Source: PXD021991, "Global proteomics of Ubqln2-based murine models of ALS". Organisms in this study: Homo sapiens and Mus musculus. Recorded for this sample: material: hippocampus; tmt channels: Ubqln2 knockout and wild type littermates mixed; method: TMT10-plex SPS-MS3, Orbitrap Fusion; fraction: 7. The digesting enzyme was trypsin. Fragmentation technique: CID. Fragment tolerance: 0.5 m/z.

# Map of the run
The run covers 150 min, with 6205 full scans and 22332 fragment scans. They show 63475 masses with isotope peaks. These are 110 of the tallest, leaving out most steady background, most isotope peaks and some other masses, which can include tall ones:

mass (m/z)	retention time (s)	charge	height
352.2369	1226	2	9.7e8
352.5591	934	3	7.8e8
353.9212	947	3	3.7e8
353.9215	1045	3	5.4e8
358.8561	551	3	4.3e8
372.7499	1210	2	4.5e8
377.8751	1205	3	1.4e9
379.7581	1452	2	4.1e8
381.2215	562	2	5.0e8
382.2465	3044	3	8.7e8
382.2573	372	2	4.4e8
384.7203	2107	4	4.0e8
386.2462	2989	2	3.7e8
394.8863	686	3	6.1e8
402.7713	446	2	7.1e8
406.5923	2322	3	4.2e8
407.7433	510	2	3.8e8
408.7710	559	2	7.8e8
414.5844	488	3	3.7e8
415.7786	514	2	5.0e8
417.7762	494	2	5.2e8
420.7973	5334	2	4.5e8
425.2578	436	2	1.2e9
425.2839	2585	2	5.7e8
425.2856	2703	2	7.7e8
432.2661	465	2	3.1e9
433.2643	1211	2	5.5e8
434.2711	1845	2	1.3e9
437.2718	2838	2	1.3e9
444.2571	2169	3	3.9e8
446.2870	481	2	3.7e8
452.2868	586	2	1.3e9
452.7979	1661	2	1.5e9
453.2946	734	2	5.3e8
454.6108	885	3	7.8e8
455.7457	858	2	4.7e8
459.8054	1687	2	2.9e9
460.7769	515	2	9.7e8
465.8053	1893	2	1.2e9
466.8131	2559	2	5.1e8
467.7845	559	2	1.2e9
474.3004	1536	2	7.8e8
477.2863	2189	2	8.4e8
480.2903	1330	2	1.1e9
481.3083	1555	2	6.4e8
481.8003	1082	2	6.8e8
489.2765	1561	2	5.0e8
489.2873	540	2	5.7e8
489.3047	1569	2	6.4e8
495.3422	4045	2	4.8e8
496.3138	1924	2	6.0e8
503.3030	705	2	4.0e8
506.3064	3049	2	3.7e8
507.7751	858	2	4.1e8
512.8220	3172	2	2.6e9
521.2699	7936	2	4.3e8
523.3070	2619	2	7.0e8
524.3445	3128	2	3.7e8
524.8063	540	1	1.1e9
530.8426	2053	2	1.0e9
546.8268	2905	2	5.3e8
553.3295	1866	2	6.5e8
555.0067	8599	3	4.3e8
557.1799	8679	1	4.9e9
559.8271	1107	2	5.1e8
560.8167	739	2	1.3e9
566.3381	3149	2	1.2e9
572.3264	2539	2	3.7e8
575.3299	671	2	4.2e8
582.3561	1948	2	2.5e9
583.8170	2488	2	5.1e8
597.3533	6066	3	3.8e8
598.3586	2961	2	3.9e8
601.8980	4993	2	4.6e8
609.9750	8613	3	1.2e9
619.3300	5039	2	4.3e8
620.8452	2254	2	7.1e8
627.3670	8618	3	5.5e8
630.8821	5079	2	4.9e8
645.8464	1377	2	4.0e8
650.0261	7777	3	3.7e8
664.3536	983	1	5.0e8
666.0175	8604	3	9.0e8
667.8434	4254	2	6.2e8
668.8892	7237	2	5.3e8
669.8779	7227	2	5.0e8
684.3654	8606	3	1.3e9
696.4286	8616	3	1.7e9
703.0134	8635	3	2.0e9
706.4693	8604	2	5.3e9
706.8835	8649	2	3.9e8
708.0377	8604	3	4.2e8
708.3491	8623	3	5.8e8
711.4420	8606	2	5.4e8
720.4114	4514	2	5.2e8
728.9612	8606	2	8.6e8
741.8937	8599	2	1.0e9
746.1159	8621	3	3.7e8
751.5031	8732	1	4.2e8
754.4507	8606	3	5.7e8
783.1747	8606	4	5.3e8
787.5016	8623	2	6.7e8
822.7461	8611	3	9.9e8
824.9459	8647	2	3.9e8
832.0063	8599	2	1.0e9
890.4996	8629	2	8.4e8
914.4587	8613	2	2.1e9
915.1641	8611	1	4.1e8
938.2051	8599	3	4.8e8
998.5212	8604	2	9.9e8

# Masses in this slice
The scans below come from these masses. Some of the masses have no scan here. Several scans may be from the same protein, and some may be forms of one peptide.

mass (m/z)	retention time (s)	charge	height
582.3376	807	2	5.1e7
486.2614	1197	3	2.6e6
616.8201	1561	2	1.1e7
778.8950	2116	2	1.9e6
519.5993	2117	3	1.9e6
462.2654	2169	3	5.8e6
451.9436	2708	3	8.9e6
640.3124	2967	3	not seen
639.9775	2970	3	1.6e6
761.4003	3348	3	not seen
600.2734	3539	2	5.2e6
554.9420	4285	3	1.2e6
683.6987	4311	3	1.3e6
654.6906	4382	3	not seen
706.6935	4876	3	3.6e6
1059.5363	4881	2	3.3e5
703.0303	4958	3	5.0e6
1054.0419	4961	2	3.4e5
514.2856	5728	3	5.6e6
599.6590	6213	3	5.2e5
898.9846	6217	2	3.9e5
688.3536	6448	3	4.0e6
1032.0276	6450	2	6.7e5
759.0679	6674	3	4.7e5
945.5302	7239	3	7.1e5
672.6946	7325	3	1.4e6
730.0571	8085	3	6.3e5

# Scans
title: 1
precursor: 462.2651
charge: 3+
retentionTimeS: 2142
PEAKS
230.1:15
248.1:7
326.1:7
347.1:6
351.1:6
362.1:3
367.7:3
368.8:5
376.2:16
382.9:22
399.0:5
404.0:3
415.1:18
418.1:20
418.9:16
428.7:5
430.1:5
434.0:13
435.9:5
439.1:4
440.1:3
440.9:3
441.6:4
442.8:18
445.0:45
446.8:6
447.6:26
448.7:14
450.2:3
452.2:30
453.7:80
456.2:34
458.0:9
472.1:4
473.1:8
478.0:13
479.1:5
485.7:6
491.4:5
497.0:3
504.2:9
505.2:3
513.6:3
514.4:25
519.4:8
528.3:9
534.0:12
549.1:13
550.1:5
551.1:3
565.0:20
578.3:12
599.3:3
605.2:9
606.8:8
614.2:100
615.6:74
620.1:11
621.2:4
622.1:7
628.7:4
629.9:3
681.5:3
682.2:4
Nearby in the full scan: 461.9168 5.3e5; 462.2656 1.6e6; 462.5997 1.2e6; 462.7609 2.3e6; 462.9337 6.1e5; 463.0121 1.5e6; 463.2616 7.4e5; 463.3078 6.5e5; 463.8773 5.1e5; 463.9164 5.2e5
Rank 1: none found

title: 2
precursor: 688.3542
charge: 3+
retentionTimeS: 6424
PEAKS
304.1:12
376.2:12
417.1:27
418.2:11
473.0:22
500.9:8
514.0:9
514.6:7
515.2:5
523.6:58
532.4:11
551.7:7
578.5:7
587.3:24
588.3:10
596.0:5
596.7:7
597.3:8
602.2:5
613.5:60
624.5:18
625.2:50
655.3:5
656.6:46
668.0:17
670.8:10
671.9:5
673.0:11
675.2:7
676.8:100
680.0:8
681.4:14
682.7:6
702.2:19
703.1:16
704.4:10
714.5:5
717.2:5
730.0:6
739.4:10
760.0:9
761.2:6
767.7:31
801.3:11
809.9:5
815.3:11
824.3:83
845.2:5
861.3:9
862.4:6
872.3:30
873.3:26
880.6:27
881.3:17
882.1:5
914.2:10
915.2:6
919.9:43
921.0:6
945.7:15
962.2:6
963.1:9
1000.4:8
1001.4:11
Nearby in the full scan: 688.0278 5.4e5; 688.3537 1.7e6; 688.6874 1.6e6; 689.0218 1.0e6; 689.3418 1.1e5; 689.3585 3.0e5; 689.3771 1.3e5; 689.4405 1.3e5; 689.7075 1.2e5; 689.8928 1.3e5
Rank 1: [TMT6plex]-AGTDGETTTQGLDGLLER
Certainty: firm
Fragment ions:
824.3 → b(15)²⁺
625.2 → b(11)²⁺
767.7 → b(14)²⁺
872.3 → y(8)
880.6 → b(16)²⁺
417.1 → y(3)
587.3 → y(5)
702.2 → y(6)
681.4 → b(12)²⁺
304.1 → y(2)
532.4 → b(9)²⁺
815.3 → y(7)
588.3 → y(5) M+1
861.3 → b(7)
500.9 → y(9)²⁺
1000.4 → y(9)
962.2 → b(8)
862.4 → b(7) M+1

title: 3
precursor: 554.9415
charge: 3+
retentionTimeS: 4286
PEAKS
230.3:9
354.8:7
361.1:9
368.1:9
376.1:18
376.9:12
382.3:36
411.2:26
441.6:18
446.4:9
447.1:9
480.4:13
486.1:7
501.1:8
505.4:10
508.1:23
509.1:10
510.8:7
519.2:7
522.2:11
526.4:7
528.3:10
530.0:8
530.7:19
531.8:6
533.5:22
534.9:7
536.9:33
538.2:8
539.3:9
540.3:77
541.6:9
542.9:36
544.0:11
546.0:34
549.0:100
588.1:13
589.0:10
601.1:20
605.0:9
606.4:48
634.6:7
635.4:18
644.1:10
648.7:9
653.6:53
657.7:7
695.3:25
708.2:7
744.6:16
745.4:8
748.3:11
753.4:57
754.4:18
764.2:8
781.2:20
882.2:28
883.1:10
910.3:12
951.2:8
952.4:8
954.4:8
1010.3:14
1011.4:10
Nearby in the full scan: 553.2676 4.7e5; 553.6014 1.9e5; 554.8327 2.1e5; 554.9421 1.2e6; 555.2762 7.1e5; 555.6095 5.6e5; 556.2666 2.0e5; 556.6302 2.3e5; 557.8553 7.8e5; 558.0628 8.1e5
Rank 1: [TMT6plex]-EC[Carbamidomethyl]SFEQLEHVR
Certainty: firm
Fragment ions:
549.0 → parent-H2O³⁺
540.3 → y(4)
753.4 → b(4)
653.6 → y(5)
606.4 → b(3)
382.3 → y(9)³⁺ or y(6)-H2O²⁺
411.2 → y(3)
695.3 → b(9)²⁺
754.4 → b(4) M+1
441.6 → b(5)²⁺
1010.3 → b(6)
522.2 → y(4)-H2O
1011.4 → b(6) M+1
501.1 → b(2)-H2O
519.2 → b(2)

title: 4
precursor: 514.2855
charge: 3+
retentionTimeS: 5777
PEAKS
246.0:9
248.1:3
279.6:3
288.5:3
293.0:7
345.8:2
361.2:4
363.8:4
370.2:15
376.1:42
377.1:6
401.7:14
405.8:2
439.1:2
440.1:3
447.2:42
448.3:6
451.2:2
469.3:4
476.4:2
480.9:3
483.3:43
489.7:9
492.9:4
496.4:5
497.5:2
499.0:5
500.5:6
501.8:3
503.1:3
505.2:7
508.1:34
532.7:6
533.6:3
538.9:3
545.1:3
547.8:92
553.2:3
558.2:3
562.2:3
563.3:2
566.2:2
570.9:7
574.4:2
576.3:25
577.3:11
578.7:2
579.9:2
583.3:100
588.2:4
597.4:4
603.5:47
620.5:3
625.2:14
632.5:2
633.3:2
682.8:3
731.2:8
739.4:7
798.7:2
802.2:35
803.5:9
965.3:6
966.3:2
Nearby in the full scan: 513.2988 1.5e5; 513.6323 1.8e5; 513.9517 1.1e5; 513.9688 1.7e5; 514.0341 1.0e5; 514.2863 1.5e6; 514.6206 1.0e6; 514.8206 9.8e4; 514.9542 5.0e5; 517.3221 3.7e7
Rank 1: [TMT6plex]-DVTWAYEAK[TMT6plex]
Certainty: firm
Fragment ions:
583.3 → b(8)²⁺
547.8 → b(7)²⁺
483.3 → b(6)²⁺
376.1 → y(1)
447.2 → y(2)
802.2 → b(5)
508.1 → parent-H2O³⁺
576.3 → y(3)
370.2 → y(4)²⁺
401.7 → b(5)²⁺
577.3 → y(3) M+1
489.7 → y(6)-H2O²⁺
731.2 → b(4)
739.4 → y(4)
448.3 → y(2) M+1
377.1 → y(1) M+1
965.3 → b(6)
558.2 → y(3)-H2O
545.1 → b(3)
966.3 → b(6) M+1

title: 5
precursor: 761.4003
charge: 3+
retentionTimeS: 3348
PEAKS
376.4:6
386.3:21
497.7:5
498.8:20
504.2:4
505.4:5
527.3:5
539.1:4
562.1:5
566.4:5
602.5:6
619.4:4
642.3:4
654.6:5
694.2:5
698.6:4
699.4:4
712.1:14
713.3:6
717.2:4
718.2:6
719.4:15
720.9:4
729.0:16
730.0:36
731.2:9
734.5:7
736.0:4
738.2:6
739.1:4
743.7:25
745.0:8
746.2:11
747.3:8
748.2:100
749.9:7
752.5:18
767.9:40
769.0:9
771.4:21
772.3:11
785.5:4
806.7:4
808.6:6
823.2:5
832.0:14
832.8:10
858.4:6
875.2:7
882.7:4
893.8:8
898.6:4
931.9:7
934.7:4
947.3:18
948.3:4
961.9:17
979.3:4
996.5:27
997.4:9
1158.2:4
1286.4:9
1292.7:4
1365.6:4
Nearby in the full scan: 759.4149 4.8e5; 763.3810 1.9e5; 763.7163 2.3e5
Rank 1: SSSVTASQPPESQPQPGLQK[TMT6plex]
Certainty: firm
Fragment ions:
748.2 → b(8)
767.9 → y(12)²⁺
996.5 → y(7)
771.4 → y(5)
386.3 → y(5)²⁺
498.8 → y(7)²⁺
961.9 → y(16)²⁺
719.4 → y(11)²⁺
832.0 → y(13)²⁺
772.3 → y(5) M+1
997.4 → y(7) M+1
1286.4 → b(13)
376.4 → y(1)
504.2 → y(2)

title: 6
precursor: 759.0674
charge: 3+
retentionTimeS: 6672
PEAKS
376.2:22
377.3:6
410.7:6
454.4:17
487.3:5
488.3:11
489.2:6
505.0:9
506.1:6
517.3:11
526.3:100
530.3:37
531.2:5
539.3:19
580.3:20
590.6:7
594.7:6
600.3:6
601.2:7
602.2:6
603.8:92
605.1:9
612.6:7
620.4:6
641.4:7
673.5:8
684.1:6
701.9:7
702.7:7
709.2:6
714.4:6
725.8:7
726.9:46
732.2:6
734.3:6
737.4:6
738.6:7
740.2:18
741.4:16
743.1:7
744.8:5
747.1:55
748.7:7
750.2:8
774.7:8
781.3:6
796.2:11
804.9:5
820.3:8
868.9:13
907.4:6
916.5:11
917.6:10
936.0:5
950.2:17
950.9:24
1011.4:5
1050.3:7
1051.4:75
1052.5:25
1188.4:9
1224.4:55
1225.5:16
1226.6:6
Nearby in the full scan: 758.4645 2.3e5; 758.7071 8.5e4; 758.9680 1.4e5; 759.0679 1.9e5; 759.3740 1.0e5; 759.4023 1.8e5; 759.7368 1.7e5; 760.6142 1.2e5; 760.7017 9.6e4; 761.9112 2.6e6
Rank 1: [TMT6plex]-TAVTAFSSTEPGTSEGFK[TMT6plex]
Certainty: firm
Fragment ions:
526.3 → y(8)²⁺
603.8 → b(10)-H2O²⁺
1051.4 → y(8)
1224.4 → b(10)
1052.5 → y(8) M+1
950.9 → b(17)²⁺
376.2 → y(1)
580.3 → y(3)
539.3 → b(9)-H2O²⁺
740.2 → b(13)²⁺
454.4 → b(7)²⁺
1225.5 → b(10) M+1
820.3 → b(6)
774.7 → b(14)-H2O²⁺
641.4 → y(10)²⁺
590.6 → y(9)²⁺
907.4 → b(7)
377.3 → y(1) M+1

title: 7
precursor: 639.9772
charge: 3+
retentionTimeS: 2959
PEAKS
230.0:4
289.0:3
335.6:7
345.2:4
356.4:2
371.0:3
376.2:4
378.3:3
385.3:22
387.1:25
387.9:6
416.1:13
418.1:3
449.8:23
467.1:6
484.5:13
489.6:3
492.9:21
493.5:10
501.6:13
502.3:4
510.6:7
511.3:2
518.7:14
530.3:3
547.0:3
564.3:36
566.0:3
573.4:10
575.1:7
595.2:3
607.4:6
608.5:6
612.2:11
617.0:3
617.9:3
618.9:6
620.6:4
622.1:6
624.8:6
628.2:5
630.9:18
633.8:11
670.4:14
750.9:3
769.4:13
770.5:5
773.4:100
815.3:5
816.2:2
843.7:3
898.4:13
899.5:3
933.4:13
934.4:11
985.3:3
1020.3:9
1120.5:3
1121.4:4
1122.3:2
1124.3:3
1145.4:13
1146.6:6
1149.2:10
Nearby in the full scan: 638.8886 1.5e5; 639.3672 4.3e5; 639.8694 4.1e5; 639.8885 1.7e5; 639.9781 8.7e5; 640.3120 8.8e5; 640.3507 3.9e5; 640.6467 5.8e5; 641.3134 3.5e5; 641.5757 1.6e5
Rank 1: [TMT6plex]-IQQAVESC[Carbamidomethyl]PEEEGGR
Certainty: firm
Fragment ions:
773.4 → y(7)
564.3 → b(8)-H2O²⁺
387.1 → y(7)²⁺
449.8 → b(6)²⁺
385.3 → b(5)²⁺
670.4 → b(4)
484.5 → b(7)-H2O²⁺
501.6 → y(9)-H2O²⁺
933.4 → y(8)
769.4 → b(5)
898.4 → b(6)
1145.4 → b(8)
633.8 → parent-H2O³⁺
573.4 → b(8)²⁺
493.5 → b(7)²⁺
1020.3 → y(9)
510.6 → y(9)²⁺
575.1 → y(10)²⁺
467.1 → y(8)²⁺
624.8 → y(11)²⁺
770.5 → b(5) M+1
899.5 → b(6) M+1
418.1 → y(4)
289.0 → y(3)
750.9 → b(11)²⁺

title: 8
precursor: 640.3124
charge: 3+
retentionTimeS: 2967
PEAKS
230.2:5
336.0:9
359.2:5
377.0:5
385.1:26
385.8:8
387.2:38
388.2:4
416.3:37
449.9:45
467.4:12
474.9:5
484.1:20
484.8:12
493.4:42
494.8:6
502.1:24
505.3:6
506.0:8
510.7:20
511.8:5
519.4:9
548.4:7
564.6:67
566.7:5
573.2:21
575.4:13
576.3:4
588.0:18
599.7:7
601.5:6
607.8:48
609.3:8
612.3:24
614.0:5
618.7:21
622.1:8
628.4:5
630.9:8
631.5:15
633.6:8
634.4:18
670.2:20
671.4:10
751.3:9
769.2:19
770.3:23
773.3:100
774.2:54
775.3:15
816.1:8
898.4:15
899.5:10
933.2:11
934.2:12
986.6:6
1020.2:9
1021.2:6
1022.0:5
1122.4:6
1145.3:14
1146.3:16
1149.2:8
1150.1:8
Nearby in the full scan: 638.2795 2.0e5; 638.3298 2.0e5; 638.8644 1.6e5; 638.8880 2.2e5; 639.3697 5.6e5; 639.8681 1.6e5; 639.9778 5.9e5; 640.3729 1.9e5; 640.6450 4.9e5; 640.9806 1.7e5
Rank 1: [TMT6plex]-IQQAVESC[Carbamidomethyl]PEEEGGR at M+1
Certainty: good
Fragment ions:
773.3 → y(7)
774.2 → y(7) M+1
449.9 → b(6)²⁺
493.4 → b(7)²⁺
387.2 → y(7)²⁺
573.2 → b(8)²⁺
510.7 → y(9)²⁺
484.1 → b(7)-H2O²⁺
670.2 → b(4)
769.2 → b(5)
898.4 → b(6)
1145.3 → b(8)
575.4 → y(10)²⁺
467.4 → y(8)²⁺
933.2 → y(8)
899.5 → b(6) M+1
1020.2 → y(9)
751.3 → b(5)-H2O or b(11)²⁺
622.1 → b(9)²⁺
1149.2 → y(10)
1021.2 → y(9) M+1

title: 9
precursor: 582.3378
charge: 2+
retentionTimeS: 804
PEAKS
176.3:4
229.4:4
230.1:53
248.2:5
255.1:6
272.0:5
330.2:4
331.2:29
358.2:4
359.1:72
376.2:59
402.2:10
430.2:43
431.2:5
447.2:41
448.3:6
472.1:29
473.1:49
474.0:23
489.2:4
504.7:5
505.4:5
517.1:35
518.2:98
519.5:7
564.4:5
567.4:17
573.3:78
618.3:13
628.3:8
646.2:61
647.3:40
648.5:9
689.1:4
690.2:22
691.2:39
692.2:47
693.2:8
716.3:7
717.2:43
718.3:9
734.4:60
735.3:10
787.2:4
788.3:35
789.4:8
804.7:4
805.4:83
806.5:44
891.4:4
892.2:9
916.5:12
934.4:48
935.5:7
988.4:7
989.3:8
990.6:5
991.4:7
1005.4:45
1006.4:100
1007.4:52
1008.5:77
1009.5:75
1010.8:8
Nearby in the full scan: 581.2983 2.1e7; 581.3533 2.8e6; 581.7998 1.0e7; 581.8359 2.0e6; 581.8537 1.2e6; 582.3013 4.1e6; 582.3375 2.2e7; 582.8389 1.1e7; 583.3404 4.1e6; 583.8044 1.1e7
Rank 1: [TMT6plex]-EASEAAK[TMT6plex]
Certainty: firm
Fragment ions:
518.2 → y(3)
805.4 → y(6)
573.3 → parent-H2O²⁺
359.1 → b(1)
646.2 → b(4)
734.4 → y(5)
376.2 → y(1)
806.5 → y(6) M+1
717.2 → b(5)
430.2 → b(2)
447.2 → y(2)
647.3 → y(4)
517.1 → b(3)
788.3 → b(6)
331.2 → a(1)
618.3 → a(4)
402.2 → a(2)
735.3 → y(5) M+1
718.3 → b(5) M+1
648.5 → y(4) M+1
789.4 → b(6) M+1
628.3 → b(4)-H2O
716.3 → y(5)-H2O
448.3 → y(2) M+1
431.2 → b(2) M+1
358.2 → y(1)-H2O
489.2 → a(3)

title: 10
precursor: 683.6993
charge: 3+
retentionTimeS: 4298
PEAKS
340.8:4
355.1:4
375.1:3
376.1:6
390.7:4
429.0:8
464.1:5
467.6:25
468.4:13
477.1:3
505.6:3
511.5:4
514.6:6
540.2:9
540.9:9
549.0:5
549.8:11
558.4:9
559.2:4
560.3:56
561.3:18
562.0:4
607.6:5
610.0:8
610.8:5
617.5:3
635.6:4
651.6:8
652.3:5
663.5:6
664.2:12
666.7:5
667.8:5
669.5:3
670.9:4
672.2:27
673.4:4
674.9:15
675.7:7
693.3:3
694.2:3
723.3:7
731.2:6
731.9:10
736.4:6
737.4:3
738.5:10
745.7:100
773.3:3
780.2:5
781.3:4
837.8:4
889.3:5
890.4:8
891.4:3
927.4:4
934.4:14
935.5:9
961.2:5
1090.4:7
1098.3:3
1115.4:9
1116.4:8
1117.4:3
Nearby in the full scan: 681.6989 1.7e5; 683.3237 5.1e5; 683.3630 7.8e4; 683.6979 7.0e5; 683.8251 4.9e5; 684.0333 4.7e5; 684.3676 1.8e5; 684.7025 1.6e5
Rank 1: [TMT6plex]-HAEGGVFTSPNYPSK[TMT6plex]
Certainty: firm
Fragment ions:
745.7 → b(12)²⁺
560.3 → y(3)
467.6 → y(6)²⁺
561.3 → y(3) M+1
934.4 → y(6)
664.2 → b(11)²⁺ or b(5)-NH3
935.5 → y(6) M+1
1115.4 → b(9)
558.4 → b(9)²⁺
723.3 → y(4)
376.1 → y(1)
780.2 → b(6)
927.4 → b(7)

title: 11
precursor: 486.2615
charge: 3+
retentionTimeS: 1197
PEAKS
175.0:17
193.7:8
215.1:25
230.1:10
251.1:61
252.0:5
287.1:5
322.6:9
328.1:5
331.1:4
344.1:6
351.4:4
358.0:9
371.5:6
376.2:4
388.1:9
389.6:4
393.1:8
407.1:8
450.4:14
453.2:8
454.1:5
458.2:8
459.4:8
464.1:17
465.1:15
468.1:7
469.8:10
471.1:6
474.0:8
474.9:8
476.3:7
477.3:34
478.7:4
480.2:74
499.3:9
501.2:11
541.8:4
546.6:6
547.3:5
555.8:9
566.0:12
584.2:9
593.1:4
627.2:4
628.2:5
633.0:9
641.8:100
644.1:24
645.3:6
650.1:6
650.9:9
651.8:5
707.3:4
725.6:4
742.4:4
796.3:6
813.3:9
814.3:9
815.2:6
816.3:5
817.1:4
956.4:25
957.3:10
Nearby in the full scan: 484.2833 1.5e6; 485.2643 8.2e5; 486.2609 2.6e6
Rank 1: [TMT6plex]-RDPGSAPSLGDR
Certainty: firm
Fragment ions:
641.8 → b(11)²⁺
480.2 → parent-H2O³⁺
251.1 → b(2)²⁺
956.4 → y(10)
644.1 → y(6)
175.0 → y(1)
501.2 → b(2)
957.3 → y(10) M+1
469.8 → y(10)-H2O²⁺
499.3 → b(8)²⁺
358.0 → y(7)²⁺
813.3 → b(6)
322.6 → y(6)²⁺
584.2 → b(10)²⁺
555.8 → b(9)²⁺
193.7 → b(1)²⁺
407.1 → b(6)²⁺
796.3 → b(6)-NH3
328.1 → b(4)²⁺
478.7 → y(10)²⁺
742.4 → b(5)

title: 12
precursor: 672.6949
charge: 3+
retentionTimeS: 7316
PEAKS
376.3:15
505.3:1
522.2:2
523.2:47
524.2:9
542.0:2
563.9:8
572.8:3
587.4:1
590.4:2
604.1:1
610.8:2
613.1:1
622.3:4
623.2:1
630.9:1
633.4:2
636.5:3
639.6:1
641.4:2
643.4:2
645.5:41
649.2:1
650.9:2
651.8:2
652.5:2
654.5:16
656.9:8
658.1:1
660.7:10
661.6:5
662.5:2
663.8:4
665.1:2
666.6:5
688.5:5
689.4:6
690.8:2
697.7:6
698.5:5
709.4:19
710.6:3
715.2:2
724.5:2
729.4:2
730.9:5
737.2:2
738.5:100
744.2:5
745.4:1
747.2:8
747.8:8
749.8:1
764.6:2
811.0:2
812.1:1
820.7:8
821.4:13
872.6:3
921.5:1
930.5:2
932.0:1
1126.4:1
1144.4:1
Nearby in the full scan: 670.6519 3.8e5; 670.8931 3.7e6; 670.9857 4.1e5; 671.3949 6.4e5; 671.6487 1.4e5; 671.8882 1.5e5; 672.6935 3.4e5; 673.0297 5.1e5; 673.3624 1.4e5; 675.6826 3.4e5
Rank 1: [TMT6plex]-ASELNPDSTYSVFK[TMT6plex]
Certainty: good
Fragment ions:
738.5 → b(12)-H2O²⁺
523.2 → y(2)
645.5 → b(10)-H2O²⁺
709.4 → y(4)
654.5 → b(10)²⁺
376.3 → y(1)
821.4 → b(13)²⁺
524.2 → y(2) M+1
747.2 → b(12)²⁺
563.9 → b(9)-H2O²⁺
697.7 → b(11)²⁺
744.2 → b(5)
666.6 → parent-H2O³⁺
622.3 → y(3)
572.8 → b(9)²⁺
745.4 → b(5) M+1
623.2 → y(3) M+1

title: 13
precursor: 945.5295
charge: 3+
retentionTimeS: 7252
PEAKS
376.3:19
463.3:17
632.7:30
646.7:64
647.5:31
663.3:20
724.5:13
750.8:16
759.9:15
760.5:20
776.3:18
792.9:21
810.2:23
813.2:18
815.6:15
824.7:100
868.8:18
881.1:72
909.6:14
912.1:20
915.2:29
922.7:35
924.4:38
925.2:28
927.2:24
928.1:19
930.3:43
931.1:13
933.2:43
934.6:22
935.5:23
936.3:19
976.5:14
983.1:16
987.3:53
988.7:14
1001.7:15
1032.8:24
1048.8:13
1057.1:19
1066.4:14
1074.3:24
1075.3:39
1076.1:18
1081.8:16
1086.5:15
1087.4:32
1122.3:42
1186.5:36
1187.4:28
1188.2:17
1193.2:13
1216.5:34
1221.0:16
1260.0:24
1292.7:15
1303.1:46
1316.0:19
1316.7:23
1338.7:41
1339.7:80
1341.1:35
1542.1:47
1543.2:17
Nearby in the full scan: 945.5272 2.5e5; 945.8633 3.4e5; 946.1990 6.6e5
Rank 1: [TMT6plex]-SSPYGTLK[TMT6plex]PEEISGPGLAESK[TMT6plex]
Certainty: firm
Fragment ions:
824.7 → b(11)²⁺
881.1 → b(12)²⁺
646.7 → b(8)²⁺
987.3 → y(8)
930.3 → y(7)
1122.3 → b(18)²⁺
924.4 → b(13)²⁺
1186.5 → b(19)²⁺
1216.5 → y(19)²⁺
1260.0 → y(20)²⁺
1074.3 → y(9)
1316.7 → y(11)
663.3 → y(4)
376.3 → y(1)
776.3 → y(5)
463.3 → y(2)
1221.0 → b(20)-H2O²⁺
750.8 → b(10)-H2O²⁺
759.9 → b(10)²⁺
1292.7 → b(8)
1086.5 → b(17)²⁺ or y(17)²⁺
1001.7 → b(15)²⁺
724.5 → y(17)³⁺
931.1 → y(7) M+1

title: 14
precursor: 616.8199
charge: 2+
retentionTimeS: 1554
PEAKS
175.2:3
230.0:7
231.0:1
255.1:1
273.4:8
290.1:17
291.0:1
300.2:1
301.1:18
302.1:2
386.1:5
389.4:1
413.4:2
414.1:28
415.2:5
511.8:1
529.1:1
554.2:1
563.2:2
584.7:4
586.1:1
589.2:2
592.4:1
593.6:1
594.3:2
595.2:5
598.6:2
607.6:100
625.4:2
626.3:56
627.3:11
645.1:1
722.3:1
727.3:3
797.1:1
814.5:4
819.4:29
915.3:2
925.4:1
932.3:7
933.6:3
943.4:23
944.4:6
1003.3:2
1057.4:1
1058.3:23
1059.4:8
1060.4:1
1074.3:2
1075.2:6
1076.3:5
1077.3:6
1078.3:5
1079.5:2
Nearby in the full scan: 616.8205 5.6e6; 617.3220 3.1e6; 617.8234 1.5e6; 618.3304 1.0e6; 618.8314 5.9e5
Rank 1: [TMT6plex]-ALPDTSEDR
Certainty: firm
Fragment ions:
607.6 → parent-H2O²⁺
626.3 → b(4)
819.4 → y(7)
414.1 → b(2)
943.4 → b(7)
1058.3 → b(8)
301.1 → b(1)
290.1 → y(2)
627.3 → b(4) M+1
273.4 → a(1)
1059.4 → b(8) M+1
932.3 → y(8)
944.4 → b(7) M+1
386.1 → a(2)
415.2 → b(2) M+1
814.5 → b(6)
175.2 → y(1)
727.3 → b(5)
589.2 → y(5)-H2O

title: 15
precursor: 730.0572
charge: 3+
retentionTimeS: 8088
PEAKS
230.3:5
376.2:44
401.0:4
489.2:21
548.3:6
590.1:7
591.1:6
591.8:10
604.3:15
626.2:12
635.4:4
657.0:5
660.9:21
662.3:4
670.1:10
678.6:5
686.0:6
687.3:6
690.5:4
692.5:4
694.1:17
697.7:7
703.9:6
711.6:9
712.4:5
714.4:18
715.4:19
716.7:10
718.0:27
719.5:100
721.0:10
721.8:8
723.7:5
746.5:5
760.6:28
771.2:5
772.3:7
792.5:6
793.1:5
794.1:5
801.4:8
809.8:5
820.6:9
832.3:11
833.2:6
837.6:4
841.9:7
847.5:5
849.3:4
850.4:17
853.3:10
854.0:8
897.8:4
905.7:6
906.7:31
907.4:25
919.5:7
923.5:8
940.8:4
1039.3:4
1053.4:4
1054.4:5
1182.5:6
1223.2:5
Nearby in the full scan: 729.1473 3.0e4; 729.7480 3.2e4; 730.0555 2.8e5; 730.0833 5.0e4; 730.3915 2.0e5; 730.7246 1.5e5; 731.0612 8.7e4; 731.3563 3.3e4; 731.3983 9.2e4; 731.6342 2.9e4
Rank 1: [TMT6plex]-NFVAVYDGSSSVEDLK[TMT6plex]
Certainty: firm
Fragment ions:
719.5 → b(12)-H2O²⁺
376.2 → y(1)
906.7 → b(15)²⁺
760.6 → b(5)
489.2 → y(2)
850.4 → b(14)²⁺
604.3 → y(3)
626.2 → b(10)-H2O²⁺
832.3 → y(5)
591.8 → b(9)²⁺
923.5 → b(6)
919.5 → y(6)
833.2 → y(5) M+1
1182.5 → b(9)
548.3 → b(8)²⁺
635.4 → b(10)²⁺
849.3 → y(14)²⁺

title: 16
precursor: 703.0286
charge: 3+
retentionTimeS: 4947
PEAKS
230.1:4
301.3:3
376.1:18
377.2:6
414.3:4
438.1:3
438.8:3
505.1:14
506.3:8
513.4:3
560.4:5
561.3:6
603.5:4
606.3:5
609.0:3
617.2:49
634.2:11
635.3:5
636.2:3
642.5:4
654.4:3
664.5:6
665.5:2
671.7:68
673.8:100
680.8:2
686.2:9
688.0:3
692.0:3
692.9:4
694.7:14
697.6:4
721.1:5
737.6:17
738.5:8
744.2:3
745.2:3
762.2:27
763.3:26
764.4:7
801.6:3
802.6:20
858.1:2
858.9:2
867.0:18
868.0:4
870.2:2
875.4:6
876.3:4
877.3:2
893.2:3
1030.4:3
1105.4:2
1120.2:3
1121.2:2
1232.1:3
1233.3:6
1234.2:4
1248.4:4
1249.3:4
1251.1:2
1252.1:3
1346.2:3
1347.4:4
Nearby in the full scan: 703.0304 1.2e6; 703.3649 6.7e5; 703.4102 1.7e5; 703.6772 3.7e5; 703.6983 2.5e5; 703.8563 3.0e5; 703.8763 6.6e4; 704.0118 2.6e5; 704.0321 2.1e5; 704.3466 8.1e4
Rank 1: [TMT6plex]-GSGMAEQDGGLIGAEEK[TMT6plex]
Certainty: good
Fragment ions:
673.8 → y(11)²⁺ or b(12)²⁺
617.2 → b(11)²⁺ or y(3)-NH3
762.2 → b(6) or y(5)
376.1 → y(1)
737.6 → b(14)²⁺ or y(12)²⁺
505.1 → y(2)
634.2 → y(3)
377.2 → y(1) M+1
875.4 → y(6)
635.3 → y(3) M+1

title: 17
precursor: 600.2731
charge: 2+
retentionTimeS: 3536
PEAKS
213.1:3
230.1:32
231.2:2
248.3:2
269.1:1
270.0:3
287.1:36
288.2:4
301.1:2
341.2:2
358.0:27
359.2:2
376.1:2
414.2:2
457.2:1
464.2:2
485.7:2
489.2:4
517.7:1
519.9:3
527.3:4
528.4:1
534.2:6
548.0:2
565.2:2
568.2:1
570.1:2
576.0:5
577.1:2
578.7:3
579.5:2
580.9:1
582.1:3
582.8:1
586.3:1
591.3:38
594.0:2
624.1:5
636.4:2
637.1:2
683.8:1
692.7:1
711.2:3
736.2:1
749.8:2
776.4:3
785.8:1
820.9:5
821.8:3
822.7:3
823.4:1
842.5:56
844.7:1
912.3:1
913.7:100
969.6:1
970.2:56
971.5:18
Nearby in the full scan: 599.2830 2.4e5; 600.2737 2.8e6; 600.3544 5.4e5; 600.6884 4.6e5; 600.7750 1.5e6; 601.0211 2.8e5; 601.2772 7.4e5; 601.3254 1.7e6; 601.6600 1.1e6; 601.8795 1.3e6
Rank 1: [TMT6plex]-SFC[Carbamidomethyl]SMAGPN
Certainty: firm
Fragment ions:
970.2 → b(7)
842.5 → b(5)
591.3 → parent-H2O²⁺
287.1 → y(3)
230.1 → y(2)
358.0 → y(4)
624.1 → b(3)
489.2 → y(5)
711.2 → b(4)
213.1 → y(2)-NH3
270.0 → y(3)-NH3
359.2 → y(4) M+1

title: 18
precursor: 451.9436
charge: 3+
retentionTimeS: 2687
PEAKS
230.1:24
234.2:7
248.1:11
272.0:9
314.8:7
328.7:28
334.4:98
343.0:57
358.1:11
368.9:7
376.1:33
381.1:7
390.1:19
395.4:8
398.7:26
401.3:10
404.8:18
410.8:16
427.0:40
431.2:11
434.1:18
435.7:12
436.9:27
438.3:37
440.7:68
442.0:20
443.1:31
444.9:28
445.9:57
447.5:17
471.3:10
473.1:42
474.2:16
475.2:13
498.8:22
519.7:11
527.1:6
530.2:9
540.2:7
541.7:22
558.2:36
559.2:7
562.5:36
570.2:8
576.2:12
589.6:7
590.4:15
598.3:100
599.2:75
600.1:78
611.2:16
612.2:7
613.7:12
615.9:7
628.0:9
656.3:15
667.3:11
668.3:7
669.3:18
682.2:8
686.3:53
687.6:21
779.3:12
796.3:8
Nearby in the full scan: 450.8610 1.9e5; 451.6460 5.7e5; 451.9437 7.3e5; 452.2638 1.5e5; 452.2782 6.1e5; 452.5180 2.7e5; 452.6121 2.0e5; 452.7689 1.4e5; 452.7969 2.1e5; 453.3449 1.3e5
Rank 1: [TMT6plex]-QSLPASIRPR
Certainty: firm
Fragment ions:
445.9 → parent-H2O³⁺
558.2 → b(3)
398.7 → y(7)²⁺
498.8 → y(9)²⁺
541.7 → b(8)²⁺
590.4 → b(9)²⁺
358.1 → b(1)
272.0 → y(2)
530.2 → a(3)
796.3 → y(7)
314.8 → y(5)²⁺
540.2 → b(3)-H2O
559.2 → b(3) M+1

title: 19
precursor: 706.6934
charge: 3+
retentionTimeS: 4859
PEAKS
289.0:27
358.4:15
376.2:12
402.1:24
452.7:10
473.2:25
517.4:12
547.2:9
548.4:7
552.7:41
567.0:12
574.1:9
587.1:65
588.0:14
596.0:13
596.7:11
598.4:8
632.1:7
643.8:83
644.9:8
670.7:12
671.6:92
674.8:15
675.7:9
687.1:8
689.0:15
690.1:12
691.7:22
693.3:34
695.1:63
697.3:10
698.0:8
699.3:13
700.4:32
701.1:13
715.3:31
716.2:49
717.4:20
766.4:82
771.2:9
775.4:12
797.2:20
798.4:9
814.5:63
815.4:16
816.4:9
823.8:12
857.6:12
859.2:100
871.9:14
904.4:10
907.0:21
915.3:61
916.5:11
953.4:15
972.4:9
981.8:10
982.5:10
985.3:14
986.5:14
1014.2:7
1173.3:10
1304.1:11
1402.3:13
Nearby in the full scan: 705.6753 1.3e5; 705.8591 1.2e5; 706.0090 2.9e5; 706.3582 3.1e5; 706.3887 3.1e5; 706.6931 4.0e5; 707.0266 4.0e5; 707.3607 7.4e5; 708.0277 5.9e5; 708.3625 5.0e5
Rank 1: [TMT6plex]-SGGQSEEEASLNLNAINR
Certainty: firm
Fragment ions:
859.2 → b(15)²⁺
643.8 → b(11)-H2O²⁺
766.4 → b(13)²⁺
587.1 → y(5)
814.5 → y(7)
915.3 → b(16)²⁺
552.7 → b(9)²⁺
700.4 → y(6)
289.0 → y(2)
473.2 → y(4)
402.1 → y(3)
797.2 → y(7)-NH3
815.4 → y(7) M+1
588.0 → y(5) M+1
775.4 → b(6)
596.7 → b(10)²⁺
904.4 → b(7)
798.4 → y(7)-NH3 M+1
972.4 → b(17)²⁺
1014.2 → y(9)

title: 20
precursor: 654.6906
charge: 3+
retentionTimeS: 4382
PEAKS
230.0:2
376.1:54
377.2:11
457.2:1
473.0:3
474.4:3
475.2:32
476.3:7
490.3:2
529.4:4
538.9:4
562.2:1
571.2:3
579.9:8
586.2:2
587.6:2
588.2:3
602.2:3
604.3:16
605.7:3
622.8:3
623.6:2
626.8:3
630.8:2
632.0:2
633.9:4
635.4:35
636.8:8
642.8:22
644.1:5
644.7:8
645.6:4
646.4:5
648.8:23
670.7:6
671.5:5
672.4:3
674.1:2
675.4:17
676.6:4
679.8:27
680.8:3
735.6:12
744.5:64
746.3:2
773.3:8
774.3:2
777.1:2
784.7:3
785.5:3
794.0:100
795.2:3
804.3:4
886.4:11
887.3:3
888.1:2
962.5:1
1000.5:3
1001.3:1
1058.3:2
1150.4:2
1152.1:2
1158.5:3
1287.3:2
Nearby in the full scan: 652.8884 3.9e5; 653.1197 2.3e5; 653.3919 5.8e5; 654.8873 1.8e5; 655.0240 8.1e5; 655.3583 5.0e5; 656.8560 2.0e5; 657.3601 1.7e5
Rank 1: [TMT6plex]-NQDSVINGTEAEVK[TMT6plex]
Certainty: firm
Fragment ions:
794.0 → b(13)²⁺
744.5 → b(12)²⁺
376.1 → y(1)
635.4 → b(10)-H2O²⁺
475.2 → y(2)
648.8 → parent-H2O³⁺
675.4 → y(4)
604.3 → y(3)
735.6 → b(12)-H2O²⁺ or b(12)-NH3²⁺
377.2 → y(1) M+1
886.4 → b(6)
773.3 → b(5)
579.9 → b(9)²⁺
476.3 → y(2) M+1
670.7 → b(11)-H2O²⁺
804.3 → y(5)
538.9 → y(8)²⁺
529.4 → b(8)²⁺
784.7 → b(13)-H2O²⁺
887.3 → b(6) M+1
1000.5 → b(7)
1158.5 → b(9)
674.1 → b(4)
774.3 → b(5) M+1
1001.3 → b(7) M+1

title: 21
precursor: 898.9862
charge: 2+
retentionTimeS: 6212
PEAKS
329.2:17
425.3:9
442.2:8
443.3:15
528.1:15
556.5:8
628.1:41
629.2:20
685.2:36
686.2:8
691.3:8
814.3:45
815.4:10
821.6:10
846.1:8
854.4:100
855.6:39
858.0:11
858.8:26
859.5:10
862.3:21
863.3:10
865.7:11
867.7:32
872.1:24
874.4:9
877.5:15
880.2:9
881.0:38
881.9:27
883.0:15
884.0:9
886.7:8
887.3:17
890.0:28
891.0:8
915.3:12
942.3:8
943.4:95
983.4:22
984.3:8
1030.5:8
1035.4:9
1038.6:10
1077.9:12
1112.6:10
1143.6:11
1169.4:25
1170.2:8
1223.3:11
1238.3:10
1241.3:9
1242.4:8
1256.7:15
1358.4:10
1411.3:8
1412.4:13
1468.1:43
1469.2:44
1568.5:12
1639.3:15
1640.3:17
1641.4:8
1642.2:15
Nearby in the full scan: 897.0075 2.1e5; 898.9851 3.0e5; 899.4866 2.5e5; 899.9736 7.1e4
Rank 1: [TMT6plex]-VGGLEEEPESVGPLR
Certainty: firm
Fragment ions:
854.4 → y(8)
943.4 → b(7)
814.3 → b(6)
628.1 → y(6)
855.6 → y(8) M+1
685.2 → b(5)
890.0 → parent-H2O²⁺
1169.4 → b(9)
983.4 → y(9)
629.2 → y(6) M+1
329.2 → b(1)
1256.7 → b(10)
443.3 → b(3)
1112.6 → y(10)
815.4 → b(6) M+1
1241.3 → y(11)
442.2 → y(4)
556.5 → b(4) or y(10)²⁺
1242.4 → y(11) M+1
686.2 → b(5) M+1
1170.2 → b(9) M+1
984.3 → y(9) M+1

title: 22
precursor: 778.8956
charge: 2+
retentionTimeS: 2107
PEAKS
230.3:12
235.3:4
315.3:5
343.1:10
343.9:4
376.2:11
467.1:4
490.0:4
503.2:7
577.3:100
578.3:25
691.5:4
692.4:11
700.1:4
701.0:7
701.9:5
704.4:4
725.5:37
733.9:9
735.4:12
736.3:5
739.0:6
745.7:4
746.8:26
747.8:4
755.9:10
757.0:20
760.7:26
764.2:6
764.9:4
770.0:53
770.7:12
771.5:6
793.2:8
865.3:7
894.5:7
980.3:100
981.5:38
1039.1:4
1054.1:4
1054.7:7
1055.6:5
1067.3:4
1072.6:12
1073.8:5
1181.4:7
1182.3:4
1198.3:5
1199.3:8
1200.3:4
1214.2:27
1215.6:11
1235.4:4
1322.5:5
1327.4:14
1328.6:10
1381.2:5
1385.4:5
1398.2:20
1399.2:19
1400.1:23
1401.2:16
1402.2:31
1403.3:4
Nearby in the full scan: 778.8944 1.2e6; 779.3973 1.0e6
Rank 1: [TMT6plex]-LC[Carbamidomethyl]C[Carbamidomethyl]TTDSNK[TMT6plex]
Certainty: firm
Fragment ions:
577.3 → y(3)
980.3 → b(6)
770.0 → parent-H2O²⁺
1214.2 → y(8)
578.3 → y(3) M+1
770.7 → parent-NH3²⁺
376.2 → y(1)
692.4 → y(4)
343.1 → b(1)
1181.4 → b(8)
503.2 → b(2)
865.3 → b(5)
894.5 → y(6)
764.2 → b(4)
315.3 → a(1)
1067.3 → b(7)
1182.3 → b(8) M+1

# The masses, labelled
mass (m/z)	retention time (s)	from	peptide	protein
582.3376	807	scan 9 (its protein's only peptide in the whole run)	[TMT6plex]-EASEAAK[TMT6plex]	Prune2 (rests on one peptide)
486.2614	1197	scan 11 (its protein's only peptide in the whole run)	[TMT6plex]-RDPGSAPSLGDR	Pold1 (rests on one peptide)
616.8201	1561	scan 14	[TMT6plex]-ALPDTSEDR	Strn
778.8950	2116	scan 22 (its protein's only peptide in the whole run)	[TMT6plex]-LC[Carbamidomethyl]C[Carbamidomethyl]TTDSNK[TMT6plex]	Pde8b (rests on one peptide)
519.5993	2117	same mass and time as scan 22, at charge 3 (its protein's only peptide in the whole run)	[TMT6plex]-LC[Carbamidomethyl]C[Carbamidomethyl]TTDSNK[TMT6plex]	Pde8b (rests on one peptide)
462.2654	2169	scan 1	unknown	-
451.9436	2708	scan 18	[TMT6plex]-QSLPASIRPR	Map7d1
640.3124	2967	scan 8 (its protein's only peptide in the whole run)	[TMT6plex]-IQQAVESC[Carbamidomethyl]PEEEGGR at M+1	Arhgef28 (rests on one peptide)
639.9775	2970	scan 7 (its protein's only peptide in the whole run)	[TMT6plex]-IQQAVESC[Carbamidomethyl]PEEEGGR	Arhgef28 (rests on one peptide)
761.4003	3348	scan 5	SSSVTASQPPESQPQPGLQK[TMT6plex]	Prrc2b
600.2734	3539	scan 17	[TMT6plex]-SFC[Carbamidomethyl]SMAGPN	Ddah1
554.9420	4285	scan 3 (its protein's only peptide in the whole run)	[TMT6plex]-EC[Carbamidomethyl]SFEQLEHVR	Ccdc28b (rests on one peptide)
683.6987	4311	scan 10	[TMT6plex]-HAEGGVFTSPNYPSK[TMT6plex]	Neto1
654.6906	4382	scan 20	[TMT6plex]-NQDSVINGTEAEVK[TMT6plex]	Strn
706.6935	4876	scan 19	[TMT6plex]-SGGQSEEEASLNLNAINR	Aldoc
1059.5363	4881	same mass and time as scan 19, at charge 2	[TMT6plex]-SGGQSEEEASLNLNAINR	Aldoc
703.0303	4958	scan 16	[TMT6plex]-GSGMAEQDGGLIGAEEK[TMT6plex]	Aplp2
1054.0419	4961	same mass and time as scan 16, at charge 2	[TMT6plex]-GSGMAEQDGGLIGAEEK[TMT6plex]	Aplp2
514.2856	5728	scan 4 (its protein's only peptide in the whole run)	[TMT6plex]-DVTWAYEAK[TMT6plex]	F3 (rests on one peptide)
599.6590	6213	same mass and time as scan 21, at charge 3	[TMT6plex]-VGGLEEEPESVGPLR	Aplp2
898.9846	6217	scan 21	[TMT6plex]-VGGLEEEPESVGPLR	Aplp2
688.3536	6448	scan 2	[TMT6plex]-AGTDGETTTQGLDGLLER	Aldoc
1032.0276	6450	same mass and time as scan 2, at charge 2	[TMT6plex]-AGTDGETTTQGLDGLLER	Aldoc
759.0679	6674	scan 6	[TMT6plex]-TAVTAFSSTEPGTSEGFK[TMT6plex]	Prrc2b
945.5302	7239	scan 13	[TMT6plex]-SSPYGTLK[TMT6plex]PEEISGPGLAESK[TMT6plex]	Prrc2b
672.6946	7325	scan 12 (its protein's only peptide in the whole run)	[TMT6plex]-ASELNPDSTYSVFK[TMT6plex]	Skic3 (rests on one peptide)
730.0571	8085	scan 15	[TMT6plex]-NFVAVYDGSSSVEDLK[TMT6plex]	Neto1

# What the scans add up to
- Scans 2 and 19: 2 peptides of Fructose-bisphosphate aldolase C (Aldoc, P05063). These scans cover residues 117-134 and 272-289 of its 363 residues.
- Scans 5, 6 and 13: 3 peptides of Proline-rich coiled-coil 2B (Prrc2b, F8WHT3). These scans cover residues 98-117, 1650-1667 and 1692-1712 of its 2230 residues.
- Scans 10 and 15: 2 peptides of Neuropilin and tolloid-like protein 1 (Neto1, Q8R4I7). These scans cover residues 47-61 and 232-247 of its 533 residues.
- Scans 14 and 20: 2 peptides of Striatin (Strn, O55106). These scans cover residues 201-214 and 271-279 of its 780 residues.
- Scans 16 and 21: 2 peptides of Amyloid beta precursor like protein 2 (Aplp2, Q06335). These scans cover residues 569-585 and 615-629 of its 707 residues.